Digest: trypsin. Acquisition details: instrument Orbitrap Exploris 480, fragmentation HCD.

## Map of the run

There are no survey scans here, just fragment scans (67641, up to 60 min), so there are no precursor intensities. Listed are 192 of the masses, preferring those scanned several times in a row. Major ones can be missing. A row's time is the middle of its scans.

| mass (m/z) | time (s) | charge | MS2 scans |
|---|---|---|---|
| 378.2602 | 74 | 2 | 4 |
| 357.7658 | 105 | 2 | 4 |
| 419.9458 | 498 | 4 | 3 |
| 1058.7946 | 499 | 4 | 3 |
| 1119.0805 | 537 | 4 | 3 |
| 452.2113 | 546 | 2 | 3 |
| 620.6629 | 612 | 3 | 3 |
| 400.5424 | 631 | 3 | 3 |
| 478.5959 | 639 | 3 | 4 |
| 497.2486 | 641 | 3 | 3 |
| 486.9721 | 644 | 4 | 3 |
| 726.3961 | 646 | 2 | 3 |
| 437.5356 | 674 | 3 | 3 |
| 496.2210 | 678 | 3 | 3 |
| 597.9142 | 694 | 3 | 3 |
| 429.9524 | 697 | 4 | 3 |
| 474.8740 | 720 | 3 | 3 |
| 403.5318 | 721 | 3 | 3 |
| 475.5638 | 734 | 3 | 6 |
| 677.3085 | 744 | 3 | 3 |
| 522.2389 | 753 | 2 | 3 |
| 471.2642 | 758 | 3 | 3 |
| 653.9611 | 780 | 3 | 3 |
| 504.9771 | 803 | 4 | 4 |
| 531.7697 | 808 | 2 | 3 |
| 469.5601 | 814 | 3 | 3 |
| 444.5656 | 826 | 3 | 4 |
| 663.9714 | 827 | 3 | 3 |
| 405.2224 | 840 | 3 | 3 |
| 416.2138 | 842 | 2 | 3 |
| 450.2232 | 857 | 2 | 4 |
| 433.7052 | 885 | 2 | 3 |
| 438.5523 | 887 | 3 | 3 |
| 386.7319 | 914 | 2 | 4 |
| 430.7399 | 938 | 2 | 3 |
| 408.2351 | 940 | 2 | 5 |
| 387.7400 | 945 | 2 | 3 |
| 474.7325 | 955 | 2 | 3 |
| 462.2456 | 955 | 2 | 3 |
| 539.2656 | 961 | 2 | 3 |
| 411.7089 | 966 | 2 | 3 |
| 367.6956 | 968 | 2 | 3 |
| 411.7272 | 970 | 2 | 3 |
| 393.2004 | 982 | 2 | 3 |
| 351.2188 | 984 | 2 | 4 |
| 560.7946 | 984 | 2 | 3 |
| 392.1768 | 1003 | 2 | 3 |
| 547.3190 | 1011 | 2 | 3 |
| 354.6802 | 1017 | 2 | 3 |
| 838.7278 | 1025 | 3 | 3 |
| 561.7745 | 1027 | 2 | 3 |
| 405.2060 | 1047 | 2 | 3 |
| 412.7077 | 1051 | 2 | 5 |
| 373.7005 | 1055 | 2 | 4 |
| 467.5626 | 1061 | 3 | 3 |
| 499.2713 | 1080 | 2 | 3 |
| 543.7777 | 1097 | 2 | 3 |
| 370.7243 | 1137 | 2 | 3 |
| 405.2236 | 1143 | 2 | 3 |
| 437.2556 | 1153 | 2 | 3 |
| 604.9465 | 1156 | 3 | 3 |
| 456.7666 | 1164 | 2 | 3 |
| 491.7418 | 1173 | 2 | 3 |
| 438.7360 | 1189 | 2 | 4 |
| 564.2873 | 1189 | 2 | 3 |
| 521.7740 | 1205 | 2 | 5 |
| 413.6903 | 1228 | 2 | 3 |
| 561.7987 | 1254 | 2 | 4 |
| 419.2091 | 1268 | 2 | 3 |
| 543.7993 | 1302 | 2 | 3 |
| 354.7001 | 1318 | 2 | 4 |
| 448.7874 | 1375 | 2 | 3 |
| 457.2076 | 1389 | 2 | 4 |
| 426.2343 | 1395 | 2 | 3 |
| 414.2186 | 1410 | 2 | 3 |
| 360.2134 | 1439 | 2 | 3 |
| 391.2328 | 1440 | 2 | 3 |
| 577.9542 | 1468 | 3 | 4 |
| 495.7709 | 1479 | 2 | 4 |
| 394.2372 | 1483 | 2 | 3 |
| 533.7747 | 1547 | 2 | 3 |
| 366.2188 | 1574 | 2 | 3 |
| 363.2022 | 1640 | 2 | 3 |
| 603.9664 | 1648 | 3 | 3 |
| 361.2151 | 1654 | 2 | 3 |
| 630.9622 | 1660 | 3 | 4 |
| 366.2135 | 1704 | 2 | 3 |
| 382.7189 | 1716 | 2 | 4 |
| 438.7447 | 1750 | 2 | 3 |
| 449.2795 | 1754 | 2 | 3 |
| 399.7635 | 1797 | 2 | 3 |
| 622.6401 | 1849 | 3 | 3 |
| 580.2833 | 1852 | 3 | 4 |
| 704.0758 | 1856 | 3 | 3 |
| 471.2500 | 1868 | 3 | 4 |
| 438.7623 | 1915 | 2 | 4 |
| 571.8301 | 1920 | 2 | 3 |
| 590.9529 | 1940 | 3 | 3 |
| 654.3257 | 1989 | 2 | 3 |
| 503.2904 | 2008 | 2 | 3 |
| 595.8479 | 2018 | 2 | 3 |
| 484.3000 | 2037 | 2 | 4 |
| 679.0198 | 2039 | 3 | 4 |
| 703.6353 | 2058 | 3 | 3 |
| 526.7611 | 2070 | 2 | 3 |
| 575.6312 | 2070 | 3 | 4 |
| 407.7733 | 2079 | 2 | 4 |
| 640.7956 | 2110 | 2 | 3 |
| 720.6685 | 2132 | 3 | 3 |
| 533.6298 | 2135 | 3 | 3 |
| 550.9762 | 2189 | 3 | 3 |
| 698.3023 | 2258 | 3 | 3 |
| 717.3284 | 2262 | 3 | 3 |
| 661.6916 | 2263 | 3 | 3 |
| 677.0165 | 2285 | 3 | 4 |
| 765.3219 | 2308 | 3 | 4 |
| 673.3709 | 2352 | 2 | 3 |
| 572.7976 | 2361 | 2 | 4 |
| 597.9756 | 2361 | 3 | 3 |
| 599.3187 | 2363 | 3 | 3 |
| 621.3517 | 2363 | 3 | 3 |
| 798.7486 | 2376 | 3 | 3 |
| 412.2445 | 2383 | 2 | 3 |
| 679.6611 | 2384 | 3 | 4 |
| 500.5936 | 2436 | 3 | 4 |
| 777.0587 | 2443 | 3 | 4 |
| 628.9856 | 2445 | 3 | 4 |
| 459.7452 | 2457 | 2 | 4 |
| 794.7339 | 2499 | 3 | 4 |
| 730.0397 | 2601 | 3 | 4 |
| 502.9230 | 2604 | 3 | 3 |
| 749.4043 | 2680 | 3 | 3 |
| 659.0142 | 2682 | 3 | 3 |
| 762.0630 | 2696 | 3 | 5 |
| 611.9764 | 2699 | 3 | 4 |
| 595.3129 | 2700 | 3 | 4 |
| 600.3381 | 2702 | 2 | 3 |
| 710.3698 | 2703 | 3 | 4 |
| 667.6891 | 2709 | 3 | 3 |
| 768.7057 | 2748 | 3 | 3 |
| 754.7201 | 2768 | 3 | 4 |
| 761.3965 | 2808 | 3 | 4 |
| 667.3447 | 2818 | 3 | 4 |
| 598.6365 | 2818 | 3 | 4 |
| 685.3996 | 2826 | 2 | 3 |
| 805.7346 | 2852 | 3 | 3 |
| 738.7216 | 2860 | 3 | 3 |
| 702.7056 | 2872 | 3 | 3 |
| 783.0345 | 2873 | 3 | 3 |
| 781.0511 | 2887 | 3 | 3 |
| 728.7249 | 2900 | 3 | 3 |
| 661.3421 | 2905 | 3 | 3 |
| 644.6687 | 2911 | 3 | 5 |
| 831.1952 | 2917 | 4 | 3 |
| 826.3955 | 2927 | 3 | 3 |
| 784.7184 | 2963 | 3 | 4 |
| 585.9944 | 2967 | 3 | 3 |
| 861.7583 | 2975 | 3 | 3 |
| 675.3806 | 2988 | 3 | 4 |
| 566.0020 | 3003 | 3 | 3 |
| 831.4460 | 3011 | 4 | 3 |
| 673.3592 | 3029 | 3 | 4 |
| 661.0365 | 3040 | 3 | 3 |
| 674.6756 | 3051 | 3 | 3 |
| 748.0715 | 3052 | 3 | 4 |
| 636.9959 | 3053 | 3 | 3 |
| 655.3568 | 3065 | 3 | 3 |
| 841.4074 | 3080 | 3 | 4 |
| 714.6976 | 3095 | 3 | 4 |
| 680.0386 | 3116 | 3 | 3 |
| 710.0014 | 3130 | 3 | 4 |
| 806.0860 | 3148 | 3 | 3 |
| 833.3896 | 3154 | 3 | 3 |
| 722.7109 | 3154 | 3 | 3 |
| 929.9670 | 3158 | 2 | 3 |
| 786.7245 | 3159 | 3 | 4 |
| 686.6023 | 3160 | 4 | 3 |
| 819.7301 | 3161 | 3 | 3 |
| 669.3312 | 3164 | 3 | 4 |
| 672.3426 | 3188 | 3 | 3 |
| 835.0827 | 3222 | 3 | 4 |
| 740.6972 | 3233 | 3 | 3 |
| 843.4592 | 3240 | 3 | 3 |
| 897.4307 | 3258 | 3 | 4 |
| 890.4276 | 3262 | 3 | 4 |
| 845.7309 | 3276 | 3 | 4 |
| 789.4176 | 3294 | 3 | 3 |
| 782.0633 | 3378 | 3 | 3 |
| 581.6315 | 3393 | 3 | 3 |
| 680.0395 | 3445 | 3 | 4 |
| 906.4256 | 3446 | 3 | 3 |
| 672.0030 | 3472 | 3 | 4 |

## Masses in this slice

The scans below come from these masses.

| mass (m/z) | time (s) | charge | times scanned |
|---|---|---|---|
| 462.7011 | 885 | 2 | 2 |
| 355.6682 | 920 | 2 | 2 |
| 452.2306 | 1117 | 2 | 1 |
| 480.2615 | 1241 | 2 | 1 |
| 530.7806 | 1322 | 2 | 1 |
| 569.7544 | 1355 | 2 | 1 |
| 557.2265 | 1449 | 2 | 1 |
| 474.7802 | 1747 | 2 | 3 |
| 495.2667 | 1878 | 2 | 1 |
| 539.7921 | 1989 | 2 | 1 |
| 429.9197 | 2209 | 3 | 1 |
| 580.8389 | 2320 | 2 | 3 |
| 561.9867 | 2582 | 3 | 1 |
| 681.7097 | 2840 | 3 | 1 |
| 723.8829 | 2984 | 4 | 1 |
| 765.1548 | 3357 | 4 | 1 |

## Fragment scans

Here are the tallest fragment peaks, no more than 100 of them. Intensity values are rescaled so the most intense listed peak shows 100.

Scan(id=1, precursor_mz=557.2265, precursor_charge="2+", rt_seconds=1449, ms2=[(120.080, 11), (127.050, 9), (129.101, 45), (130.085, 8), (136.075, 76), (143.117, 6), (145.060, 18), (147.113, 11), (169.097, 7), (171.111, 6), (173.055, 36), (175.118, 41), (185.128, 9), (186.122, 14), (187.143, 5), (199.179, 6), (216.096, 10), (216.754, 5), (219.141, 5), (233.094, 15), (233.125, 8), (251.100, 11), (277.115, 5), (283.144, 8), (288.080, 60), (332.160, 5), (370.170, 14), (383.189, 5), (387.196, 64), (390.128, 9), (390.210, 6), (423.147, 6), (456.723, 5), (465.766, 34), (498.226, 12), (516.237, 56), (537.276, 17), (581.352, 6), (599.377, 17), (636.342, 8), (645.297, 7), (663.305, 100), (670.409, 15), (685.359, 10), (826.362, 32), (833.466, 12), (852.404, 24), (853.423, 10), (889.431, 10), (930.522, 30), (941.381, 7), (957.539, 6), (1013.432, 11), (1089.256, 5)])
Candidate: DGDYFEPDR
Confidence: 0.99
Annotation:
y5: 663.31
Y immonium: 136.08
y3: 387.20
b3: 288.08
y4: 516.24
y1: 175.12
b2: 173.06
y6: 826.36
a2: 145.06
y3-NH3: 370.17
y4-H2O: 498.23
F immonium: 120.08
y5-H2O: 645.30
int FE: 277.12
y5++: 332.16

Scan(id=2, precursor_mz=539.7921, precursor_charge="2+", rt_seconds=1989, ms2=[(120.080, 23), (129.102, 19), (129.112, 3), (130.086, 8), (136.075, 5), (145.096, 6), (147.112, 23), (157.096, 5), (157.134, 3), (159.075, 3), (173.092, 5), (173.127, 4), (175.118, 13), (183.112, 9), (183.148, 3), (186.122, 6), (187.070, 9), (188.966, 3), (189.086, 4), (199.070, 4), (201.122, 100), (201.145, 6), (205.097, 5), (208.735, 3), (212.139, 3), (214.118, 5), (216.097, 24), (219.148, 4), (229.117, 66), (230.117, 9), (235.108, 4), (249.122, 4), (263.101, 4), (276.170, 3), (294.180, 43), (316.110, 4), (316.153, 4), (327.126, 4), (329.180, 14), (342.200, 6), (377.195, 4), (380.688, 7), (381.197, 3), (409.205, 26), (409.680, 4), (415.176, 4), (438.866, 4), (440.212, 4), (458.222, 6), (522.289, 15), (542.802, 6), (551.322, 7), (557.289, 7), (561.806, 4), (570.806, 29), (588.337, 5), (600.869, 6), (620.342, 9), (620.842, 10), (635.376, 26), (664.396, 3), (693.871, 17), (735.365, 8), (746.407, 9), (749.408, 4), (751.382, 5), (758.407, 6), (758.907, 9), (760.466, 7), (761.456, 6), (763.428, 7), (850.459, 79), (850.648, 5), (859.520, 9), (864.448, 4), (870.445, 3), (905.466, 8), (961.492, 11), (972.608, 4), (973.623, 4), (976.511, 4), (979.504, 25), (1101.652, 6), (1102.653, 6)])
Candidate: VESQLIDFK
Confidence: 0.99
Annotation:
a2: 201.12
y7: 850.46
b2: 229.12
y2: 294.18
y3: 409.21
y5: 635.38
y8: 979.50
int SQ: 216.10
y1: 147.11
F immonium: 120.08
y1-H2O: 129.10
y4: 522.29
int SQL: 329.18
y8-H2O: 961.49
y6-NH3: 746.41
y1-NH3: 130.09
b5: 557.29
y6: 763.43
int ESQL: 458.22
int LID: 342.20
int DF-CO: 235.11
int DF: 263.10
y2-H2O: 276.17

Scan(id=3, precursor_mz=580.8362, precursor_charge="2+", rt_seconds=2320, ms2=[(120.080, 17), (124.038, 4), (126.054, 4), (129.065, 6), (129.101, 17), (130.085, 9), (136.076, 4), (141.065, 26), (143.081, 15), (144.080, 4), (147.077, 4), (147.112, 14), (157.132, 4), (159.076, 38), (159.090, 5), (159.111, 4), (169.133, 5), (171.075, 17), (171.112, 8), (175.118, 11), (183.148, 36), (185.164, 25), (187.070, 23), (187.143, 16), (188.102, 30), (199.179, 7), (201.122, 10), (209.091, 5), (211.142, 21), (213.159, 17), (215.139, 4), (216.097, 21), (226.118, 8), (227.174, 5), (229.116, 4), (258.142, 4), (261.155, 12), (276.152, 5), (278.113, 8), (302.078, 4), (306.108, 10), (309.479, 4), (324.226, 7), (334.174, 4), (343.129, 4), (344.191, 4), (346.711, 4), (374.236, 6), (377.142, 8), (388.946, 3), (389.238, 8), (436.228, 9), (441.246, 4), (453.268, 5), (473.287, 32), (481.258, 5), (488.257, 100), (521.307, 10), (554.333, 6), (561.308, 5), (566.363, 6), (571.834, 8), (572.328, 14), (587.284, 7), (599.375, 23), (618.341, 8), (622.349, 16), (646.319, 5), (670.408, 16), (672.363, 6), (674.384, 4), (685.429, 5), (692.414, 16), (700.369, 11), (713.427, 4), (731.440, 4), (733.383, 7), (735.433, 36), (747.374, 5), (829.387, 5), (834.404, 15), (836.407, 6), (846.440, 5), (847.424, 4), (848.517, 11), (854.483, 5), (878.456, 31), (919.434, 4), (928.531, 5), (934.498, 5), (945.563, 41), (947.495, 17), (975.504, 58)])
Candidate: NTPIITFINK
Confidence: 0.99
Annotation:
y8: 945.56
y6: 735.43
y8++: 473.29
a2: 188.10
b2: 216.10
y1-H2O: 129.10
F immonium: 120.08
y5: 622.35
parent-NH3++: 572.33
y1: 147.11
y2: 261.16
y7: 848.52
y4: 521.31
y1-NH3: 130.09
parent-H2O++: 571.83
int PII: 324.23
y3: 374.24
y8-NH3: 928.53

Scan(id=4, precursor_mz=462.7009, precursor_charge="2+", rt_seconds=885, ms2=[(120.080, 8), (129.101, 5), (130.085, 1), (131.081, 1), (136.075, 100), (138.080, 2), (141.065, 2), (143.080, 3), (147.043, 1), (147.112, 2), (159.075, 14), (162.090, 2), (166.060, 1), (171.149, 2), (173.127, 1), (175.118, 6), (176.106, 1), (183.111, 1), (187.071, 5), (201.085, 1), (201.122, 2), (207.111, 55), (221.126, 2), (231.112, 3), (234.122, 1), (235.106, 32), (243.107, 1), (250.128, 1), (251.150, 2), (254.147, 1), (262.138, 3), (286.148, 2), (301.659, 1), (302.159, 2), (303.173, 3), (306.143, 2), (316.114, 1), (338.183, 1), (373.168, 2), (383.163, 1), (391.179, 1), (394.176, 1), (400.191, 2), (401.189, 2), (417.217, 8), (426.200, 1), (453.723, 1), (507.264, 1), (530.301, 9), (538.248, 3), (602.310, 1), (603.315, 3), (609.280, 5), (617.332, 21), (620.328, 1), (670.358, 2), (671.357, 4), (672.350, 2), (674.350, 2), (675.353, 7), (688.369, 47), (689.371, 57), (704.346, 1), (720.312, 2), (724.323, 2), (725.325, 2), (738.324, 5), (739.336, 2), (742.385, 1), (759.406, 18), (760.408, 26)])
Candidate: DAEAFEDK
Confidence: 0.90
Annotation:
a2: 159.08
F immonium: 120.08
b2: 187.07
y5: 609.28
y6: 738.32
y1-H2O: 129.10
y4: 538.25
y2: 262.14
y1: 147.11
y6-H2O: 720.31
y3-H2O: 373.17
b3: 316.11
y3: 391.18
y1-NH3: 130.09

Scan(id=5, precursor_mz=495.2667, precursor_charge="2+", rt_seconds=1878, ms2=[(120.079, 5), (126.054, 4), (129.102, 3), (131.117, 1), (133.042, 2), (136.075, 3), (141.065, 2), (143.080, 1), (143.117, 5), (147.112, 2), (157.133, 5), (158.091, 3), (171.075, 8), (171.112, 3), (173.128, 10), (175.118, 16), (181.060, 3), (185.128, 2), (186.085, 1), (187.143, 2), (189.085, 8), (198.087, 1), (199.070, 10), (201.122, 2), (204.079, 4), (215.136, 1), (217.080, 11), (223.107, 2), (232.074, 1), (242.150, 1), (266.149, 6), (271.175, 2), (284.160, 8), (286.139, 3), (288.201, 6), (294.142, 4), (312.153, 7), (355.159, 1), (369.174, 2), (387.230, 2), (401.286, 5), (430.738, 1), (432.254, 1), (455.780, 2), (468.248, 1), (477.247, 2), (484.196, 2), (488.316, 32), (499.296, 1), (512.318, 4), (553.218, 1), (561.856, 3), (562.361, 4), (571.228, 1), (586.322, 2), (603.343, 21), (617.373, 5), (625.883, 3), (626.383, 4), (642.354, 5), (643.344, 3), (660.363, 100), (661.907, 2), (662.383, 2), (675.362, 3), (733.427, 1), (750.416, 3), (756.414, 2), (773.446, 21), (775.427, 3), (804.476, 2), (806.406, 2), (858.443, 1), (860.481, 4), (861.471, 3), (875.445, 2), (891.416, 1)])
Candidate: ESIGDSLLR
Confidence: 0.99
Annotation:
y6: 660.36
y4: 488.32
y7: 773.45
y5: 603.34
y1: 175.12
b2: 217.08
b2-H2O: 199.07
int SI-CO: 173.13
a2: 189.09
b3-H2O: 312.15
y2: 288.20
y3: 401.29
int IG-CO: 143.12
y6-H2O: 642.35
y8: 860.48
int IG: 171.11
int IGD: 286.14
y1-NH3: 158.09
b4-H2O: 369.17
y7-NH3: 756.41
int SI: 201.12
y2-NH3: 271.18
y7++: 387.23
b5-H2O: 484.20
b6-H2O: 571.23
y8++: 430.74

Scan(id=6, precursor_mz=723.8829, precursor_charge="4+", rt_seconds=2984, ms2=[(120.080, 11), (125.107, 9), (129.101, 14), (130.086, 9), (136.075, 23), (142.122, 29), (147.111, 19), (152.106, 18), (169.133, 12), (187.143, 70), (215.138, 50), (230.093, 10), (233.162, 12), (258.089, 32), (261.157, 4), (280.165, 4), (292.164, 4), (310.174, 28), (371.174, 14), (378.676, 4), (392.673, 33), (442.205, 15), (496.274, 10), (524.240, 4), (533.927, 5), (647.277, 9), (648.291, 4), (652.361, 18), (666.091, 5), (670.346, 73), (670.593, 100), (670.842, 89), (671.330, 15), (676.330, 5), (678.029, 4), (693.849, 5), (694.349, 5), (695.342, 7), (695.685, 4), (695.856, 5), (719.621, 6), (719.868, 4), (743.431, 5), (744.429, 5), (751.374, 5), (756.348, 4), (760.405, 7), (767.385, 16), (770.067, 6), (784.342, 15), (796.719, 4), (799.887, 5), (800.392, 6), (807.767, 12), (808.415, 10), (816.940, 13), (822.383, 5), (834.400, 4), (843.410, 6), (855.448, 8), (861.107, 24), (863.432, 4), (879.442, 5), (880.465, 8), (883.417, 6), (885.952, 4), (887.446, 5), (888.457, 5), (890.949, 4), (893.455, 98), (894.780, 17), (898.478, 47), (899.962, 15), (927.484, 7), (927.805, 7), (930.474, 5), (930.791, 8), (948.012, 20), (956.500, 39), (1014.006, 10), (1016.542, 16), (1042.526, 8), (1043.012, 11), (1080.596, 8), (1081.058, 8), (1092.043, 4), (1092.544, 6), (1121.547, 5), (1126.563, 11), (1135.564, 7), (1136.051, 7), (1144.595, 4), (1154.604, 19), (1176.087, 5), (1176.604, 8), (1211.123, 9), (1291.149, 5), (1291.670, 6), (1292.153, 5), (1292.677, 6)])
Candidate: LTPC(+57.02)IFEHVYLARPDSIIDGVSVYK
Confidence: 0.99
Annotation:
y23++++ isotope: 670.59
y23+++: 893.46
y23++++ 2nd isotope: 670.84
y23++++: 670.35
a2: 187.14
b2: 215.14
y16++: 898.48
int PC(+57.02): 258.09
y2: 310.17
y22+++: 861.11
Y immonium: 136.08
y17++: 948.01
y1: 147.11
y20++: 1154.60
y6: 652.36
y18++: 1016.54
y7: 767.39
int PC(+57.02)IFEH: 784.34
y1-H2O: 129.10
int PC(+57.02)I: 371.17
y15++: 816.94
y21+++: 807.77
int IF-CO: 233.16
F immonium: 120.08
int PC(+57.02)-CO: 230.09
y4: 496.27
y1-NH3: 130.09
y21++: 1211.12
int PC(+57.02)IFE: 647.28
y8: 880.47
y19++: 1081.06
y10: 1080.60
y14++: 760.41
b7-H2O: 843.41
y20+++: 770.07
y12: 1292.68
parent-NH3++++: 719.62
b23++: 1292.15
y22++: 1291.15
y8-NH3: 863.43
parent-NH3++++ isotope: 719.87
y2-H2O: 292.16
y18+++: 678.03
int IF: 261.16

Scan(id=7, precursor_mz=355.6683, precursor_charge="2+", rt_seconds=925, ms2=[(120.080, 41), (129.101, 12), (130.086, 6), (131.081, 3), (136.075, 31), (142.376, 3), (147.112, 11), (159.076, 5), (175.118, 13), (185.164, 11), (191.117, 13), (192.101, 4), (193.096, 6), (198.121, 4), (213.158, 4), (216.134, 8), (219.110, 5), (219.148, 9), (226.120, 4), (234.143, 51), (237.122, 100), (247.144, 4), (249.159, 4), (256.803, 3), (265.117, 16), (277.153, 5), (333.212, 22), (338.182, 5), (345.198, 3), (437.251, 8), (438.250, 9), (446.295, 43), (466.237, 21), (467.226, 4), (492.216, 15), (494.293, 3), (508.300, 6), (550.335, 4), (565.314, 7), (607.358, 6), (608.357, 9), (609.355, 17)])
Candidate: unidentified

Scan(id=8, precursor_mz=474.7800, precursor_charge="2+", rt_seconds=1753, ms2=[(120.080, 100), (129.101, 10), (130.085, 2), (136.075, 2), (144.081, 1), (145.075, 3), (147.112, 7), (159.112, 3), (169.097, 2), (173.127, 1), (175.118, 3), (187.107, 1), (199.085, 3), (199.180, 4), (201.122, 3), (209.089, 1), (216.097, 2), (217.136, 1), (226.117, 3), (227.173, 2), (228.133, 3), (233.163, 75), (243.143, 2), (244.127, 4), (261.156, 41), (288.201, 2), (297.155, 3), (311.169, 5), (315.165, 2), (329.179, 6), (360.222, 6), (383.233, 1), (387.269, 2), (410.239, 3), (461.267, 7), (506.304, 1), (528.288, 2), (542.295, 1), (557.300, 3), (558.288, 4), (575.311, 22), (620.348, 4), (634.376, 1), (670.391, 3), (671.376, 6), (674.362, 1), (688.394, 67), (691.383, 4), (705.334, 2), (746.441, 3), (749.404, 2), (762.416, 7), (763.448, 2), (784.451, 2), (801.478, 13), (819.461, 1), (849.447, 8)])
Candidate: FLLNTVNK
Confidence: 0.99
Annotation:
F immonium: 120.08
a2: 233.16
b6: 688.39
b2: 261.16
y5: 575.31
y7: 801.48
y1-H2O: 129.10
y4: 461.27
y1: 147.11
b6-NH3: 671.38
int LNT: 329.18
y3: 360.22
int LNT-H2O: 311.17
int LL-CO: 199.18
y2-NH3: 244.13
y5-NH3: 558.29
int TV: 201.12
int LN: 228.13
y5-H2O: 557.30
int NTV-H2O: 297.16
b6-H2O: 670.39
int NT: 216.10
int LL: 227.17
int NTV: 315.17
b2-H2O: 243.14
y1-NH3: 130.09
y7-NH3: 784.45
int TV-CO: 173.13

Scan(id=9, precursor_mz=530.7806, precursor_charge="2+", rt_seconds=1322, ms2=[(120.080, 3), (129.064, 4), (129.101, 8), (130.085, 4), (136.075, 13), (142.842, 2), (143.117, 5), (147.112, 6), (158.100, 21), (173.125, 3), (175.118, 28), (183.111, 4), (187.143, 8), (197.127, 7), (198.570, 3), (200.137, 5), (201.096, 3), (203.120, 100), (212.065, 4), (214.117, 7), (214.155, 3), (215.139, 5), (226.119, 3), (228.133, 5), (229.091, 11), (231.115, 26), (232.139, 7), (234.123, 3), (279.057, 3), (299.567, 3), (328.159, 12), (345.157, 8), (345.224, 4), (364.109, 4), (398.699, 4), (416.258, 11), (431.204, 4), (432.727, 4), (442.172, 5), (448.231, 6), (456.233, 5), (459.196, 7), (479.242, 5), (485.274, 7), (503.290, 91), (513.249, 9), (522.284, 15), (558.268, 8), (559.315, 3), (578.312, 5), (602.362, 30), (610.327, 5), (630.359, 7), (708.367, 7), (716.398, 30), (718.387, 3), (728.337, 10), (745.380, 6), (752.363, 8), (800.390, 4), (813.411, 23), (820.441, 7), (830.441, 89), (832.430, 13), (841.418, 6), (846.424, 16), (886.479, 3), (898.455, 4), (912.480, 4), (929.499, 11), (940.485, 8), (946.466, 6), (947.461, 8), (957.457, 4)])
Candidate: MVNNVSALGR
Confidence: 0.99
Annotation:
a2: 203.12
y5: 503.29
y8: 830.44
y6: 602.36
y7: 716.40
y1: 175.12
b2: 231.12
y8-NH3: 813.41
int VNN: 328.16
y4: 416.26
y9: 929.50
int NN: 229.09
b5: 558.27
b3: 345.16
y2: 232.14
int VN: 214.12
b4: 459.20
y5-H2O: 485.27
b4-NH3: 442.17
a4: 431.20
y9-NH3: 912.48
y3: 345.22
int NN-CO: 201.10

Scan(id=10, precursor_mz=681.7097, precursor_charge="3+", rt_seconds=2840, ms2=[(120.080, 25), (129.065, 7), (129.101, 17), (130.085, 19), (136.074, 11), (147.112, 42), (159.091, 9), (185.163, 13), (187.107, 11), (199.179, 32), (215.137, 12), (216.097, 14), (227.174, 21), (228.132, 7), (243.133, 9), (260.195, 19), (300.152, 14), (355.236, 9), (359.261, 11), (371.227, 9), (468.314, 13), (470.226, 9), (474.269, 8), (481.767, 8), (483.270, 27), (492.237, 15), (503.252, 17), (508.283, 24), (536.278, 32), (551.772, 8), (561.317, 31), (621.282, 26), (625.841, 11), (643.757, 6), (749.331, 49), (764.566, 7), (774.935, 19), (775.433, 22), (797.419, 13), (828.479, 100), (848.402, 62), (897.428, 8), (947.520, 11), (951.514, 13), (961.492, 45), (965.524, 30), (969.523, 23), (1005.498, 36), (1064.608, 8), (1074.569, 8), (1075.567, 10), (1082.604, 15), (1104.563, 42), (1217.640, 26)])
Candidate: LLAGISQASQIIVQESE(+14.02)SR
Confidence: 0.80
Runners-up: LLAGISQASQIIVQESESR(+14.02) (confidence 0.05)
Annotation (best match):
y7: 848.40
y6: 749.33
y8: 961.49
a2: 199.18
y18++: 965.52
y5: 621.28
b10: 969.52
b2: 227.17
b11: 1082.60
y4: 492.24
b5: 468.31
b10-H2O: 951.51
y9 isotope: 1075.57
b4: 355.24
b11-H2O: 1064.61
y9: 1074.57

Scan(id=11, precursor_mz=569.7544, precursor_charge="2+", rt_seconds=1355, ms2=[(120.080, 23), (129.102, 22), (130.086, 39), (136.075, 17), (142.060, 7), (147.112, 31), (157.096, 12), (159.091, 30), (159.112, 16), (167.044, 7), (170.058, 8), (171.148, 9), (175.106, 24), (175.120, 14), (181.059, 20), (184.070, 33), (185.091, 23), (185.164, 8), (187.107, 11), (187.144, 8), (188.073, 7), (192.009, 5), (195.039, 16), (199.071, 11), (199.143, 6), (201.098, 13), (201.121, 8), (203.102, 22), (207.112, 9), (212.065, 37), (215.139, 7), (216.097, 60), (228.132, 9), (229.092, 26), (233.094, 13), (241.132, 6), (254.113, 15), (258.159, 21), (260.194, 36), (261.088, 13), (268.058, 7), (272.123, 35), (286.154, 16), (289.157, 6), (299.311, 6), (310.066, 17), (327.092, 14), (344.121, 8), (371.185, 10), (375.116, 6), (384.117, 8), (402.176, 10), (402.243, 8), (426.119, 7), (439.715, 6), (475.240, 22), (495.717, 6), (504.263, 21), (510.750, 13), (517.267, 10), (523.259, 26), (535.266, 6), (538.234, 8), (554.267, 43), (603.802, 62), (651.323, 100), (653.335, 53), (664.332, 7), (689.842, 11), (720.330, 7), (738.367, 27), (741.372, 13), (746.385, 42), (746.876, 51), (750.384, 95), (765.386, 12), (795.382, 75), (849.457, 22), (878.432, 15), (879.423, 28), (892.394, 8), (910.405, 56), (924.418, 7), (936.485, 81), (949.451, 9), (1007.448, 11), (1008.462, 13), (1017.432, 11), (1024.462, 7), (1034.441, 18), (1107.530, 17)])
Candidate: NNDGSFDELK
Confidence: 0.99
Annotation:
y5: 651.32
y7: 795.38
y8: 910.41
y1-NH3: 130.09
b2-NH3: 212.07
y2: 260.19
y1: 147.11
y6: 738.37
b2: 229.09
F immonium: 120.08
y1-H2O: 129.10
y4: 504.26
b3-NH3: 327.09
a2: 201.10
b3: 344.12
b4-NH3: 384.12
y8-H2O: 892.39
y9: 1024.46

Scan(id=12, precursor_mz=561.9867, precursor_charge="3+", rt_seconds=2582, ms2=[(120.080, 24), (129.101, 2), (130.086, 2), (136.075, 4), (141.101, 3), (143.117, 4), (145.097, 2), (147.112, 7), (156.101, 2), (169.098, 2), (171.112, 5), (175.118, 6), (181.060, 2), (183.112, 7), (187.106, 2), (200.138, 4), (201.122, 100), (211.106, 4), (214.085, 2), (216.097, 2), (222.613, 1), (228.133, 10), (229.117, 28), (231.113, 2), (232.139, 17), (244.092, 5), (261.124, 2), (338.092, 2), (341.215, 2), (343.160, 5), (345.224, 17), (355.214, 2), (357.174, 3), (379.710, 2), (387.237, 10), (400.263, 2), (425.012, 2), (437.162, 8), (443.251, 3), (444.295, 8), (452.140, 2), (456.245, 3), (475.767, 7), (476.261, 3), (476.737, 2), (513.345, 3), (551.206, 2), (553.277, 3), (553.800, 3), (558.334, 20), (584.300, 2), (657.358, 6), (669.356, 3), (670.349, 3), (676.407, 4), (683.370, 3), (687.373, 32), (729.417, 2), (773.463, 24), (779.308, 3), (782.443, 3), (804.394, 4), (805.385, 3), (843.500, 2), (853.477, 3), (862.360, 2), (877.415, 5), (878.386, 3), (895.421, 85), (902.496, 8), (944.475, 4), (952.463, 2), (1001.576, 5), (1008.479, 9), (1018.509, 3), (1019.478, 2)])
Candidate: LNIDQVVEPYIRPK
Confidence: 0.99
Annotation:
y6: 773.46
y6++: 387.24
b2: 228.13
y7: 902.50
y1: 147.11
y8: 1001.58
a2: 200.14
Y immonium: 136.08
b2-NH3: 211.11
y5: 676.41
b6: 683.37
b4: 456.25
b7: 782.44
y7-NH3++: 443.25
y4: 513.35
y1-NH3: 130.09
y1-H2O: 129.10
b5: 584.30
b3: 341.22
y3: 400.26

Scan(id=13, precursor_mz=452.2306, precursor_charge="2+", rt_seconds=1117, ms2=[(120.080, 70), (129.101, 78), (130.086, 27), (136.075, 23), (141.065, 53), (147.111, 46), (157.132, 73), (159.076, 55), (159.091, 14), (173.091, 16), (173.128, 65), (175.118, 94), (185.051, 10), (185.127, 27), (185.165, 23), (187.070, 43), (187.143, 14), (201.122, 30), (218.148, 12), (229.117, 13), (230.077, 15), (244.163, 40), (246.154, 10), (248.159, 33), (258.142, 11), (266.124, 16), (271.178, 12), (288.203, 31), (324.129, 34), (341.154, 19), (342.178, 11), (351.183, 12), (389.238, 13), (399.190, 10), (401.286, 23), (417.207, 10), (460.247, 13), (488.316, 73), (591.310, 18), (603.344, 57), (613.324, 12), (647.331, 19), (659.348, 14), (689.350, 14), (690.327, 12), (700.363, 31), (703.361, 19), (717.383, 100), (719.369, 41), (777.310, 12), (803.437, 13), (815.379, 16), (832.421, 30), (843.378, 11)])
Candidate: ADNDSLLR
Confidence: 0.99
Annotation:
y6: 717.38
y1: 175.12
y4: 488.32
y5: 603.34
a2: 159.08
b2: 187.07
y2: 288.20
y6-NH3: 700.36
y7: 832.42
y3: 401.29
y7-NH3: 815.38
y2-NH3: 271.18

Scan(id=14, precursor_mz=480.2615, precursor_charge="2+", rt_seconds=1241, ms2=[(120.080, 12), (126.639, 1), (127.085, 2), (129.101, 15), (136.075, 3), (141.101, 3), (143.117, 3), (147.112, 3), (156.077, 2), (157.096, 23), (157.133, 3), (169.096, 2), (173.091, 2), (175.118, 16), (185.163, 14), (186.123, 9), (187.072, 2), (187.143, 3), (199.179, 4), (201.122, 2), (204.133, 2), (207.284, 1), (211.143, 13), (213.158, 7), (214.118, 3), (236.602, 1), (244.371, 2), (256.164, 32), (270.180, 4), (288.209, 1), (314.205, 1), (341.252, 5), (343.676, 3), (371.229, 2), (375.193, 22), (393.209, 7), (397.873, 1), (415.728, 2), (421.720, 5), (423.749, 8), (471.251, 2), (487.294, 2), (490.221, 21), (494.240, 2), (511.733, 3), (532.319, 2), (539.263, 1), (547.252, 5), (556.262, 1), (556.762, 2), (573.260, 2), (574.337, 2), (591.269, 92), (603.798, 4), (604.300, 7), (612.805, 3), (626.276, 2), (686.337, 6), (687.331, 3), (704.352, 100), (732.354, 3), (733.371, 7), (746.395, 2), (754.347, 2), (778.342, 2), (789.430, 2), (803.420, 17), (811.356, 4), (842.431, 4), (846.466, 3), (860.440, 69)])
Candidate: VGVLTDAER
Confidence: 0.99
Annotation:
y6: 704.35
y5: 591.27
y8: 860.44
b3: 256.16
b2: 157.10
y3: 375.19
y4: 490.22
y7: 803.42
y1: 175.12
a2: 129.10
int VL-CO: 185.16
int VL: 213.16
y7-H2O++: 393.21
y6-H2O: 686.34
y8-H2O++: 421.72
y8-H2O: 842.43
int GVL: 270.18
y6-H2O++: 343.68
y6-NH3: 687.33
parent-H2O++: 471.25
y5-H2O: 573.26
int GVLT: 371.23
int VLT: 314.21

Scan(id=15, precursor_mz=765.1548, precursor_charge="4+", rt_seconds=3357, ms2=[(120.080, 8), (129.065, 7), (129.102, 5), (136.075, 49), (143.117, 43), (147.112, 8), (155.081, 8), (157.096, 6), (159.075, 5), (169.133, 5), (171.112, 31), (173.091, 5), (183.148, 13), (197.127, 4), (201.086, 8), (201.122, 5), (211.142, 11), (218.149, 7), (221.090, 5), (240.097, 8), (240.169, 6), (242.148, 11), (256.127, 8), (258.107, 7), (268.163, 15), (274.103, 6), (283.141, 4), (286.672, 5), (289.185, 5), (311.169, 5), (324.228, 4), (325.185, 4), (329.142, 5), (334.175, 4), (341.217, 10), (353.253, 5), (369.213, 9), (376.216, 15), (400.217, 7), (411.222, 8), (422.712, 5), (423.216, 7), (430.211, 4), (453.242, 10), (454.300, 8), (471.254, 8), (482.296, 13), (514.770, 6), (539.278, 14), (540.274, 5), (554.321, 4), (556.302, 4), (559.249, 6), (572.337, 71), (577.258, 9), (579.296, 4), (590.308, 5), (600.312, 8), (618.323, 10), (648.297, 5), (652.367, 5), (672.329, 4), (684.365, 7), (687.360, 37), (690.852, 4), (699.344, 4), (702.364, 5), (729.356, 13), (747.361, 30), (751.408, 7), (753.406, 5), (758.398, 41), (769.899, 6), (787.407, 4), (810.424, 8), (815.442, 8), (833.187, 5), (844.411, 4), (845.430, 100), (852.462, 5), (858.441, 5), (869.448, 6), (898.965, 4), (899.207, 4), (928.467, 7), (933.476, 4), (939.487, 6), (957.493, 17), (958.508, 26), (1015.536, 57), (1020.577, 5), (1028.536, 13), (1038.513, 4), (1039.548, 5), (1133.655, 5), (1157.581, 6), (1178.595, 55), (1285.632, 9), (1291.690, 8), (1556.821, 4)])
Candidate: AVAGTAFEPLSEQLTGPLIYGISADPVAAAK
Confidence: 0.85
Annotation:
Y immonium: 136.08
a2: 143.12
b2: 171.11
b8: 747.36
b10: 957.49
int GPL: 268.16
b8-H2O: 729.36
b3: 242.15
b7: 618.32
b6-H2O: 453.24
int LTGP: 369.21
F immonium: 120.08
b6: 471.25
y1: 147.11
int TGP: 256.13
b7-H2O: 600.31
y2: 218.15
b5: 400.22
int SAD: 274.10
b10-H2O: 939.49
y1-H2O: 129.10
y3: 289.19
y2-NH3: 201.12
b9: 844.41
int PLI: 324.23
int IYG: 334.18

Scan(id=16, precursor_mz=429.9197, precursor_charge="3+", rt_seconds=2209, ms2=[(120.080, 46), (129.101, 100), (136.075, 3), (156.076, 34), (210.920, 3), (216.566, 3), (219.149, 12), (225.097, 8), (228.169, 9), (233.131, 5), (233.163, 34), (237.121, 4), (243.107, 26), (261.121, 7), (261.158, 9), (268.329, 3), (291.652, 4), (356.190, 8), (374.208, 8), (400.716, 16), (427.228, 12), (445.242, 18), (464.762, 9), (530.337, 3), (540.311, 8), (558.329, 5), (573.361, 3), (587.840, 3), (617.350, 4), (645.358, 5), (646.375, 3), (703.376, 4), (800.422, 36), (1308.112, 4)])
Candidate: LFVKPYLAISH
Confidence: 0.99
Annotation:
F immonium: 120.08
y7: 800.42
a2: 233.16
y1: 156.08
y2: 243.11
int PYLA: 445.24
y7++: 400.72
y4: 427.23
int VK: 228.17
y8++: 464.76
b2: 261.16
y2-H2O: 225.10
y3: 356.19
y5: 540.31
int PYL: 374.21
int PY: 261.12
b10-NH3++: 558.33
int PYLAIS: 645.36
y6: 703.38
Y immonium: 136.08

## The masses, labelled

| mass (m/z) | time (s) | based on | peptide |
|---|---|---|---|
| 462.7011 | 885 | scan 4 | DAEAFEDK |
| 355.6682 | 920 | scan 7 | unlabelled |
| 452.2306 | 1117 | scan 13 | ADNDSLLR |
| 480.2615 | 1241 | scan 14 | VGVLTDAER |
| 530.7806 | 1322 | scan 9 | MVNNVSALGR |
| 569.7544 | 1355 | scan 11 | NNDGSFDELK |
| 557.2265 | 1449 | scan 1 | DGDYFEPDR |
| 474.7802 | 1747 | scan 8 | FLLNTVNK |
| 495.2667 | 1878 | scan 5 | ESIGDSLLR |
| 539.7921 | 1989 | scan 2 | VESQLIDFK |
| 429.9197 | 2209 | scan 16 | LFVKPYLAISH |
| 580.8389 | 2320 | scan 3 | NTPIITFINK |
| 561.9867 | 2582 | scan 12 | LNIDQVVEPYIRPK |
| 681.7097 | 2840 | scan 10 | LLAGISQASQIIVQESE(+14.02)SR (site uncertain) |
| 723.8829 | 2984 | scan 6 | LTPC(+57.02)IFEHVYLARPDSIIDGVSVYK |
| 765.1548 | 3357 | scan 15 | AVAGTAFEPLSEQLTGPLIYGISADPVAAAK |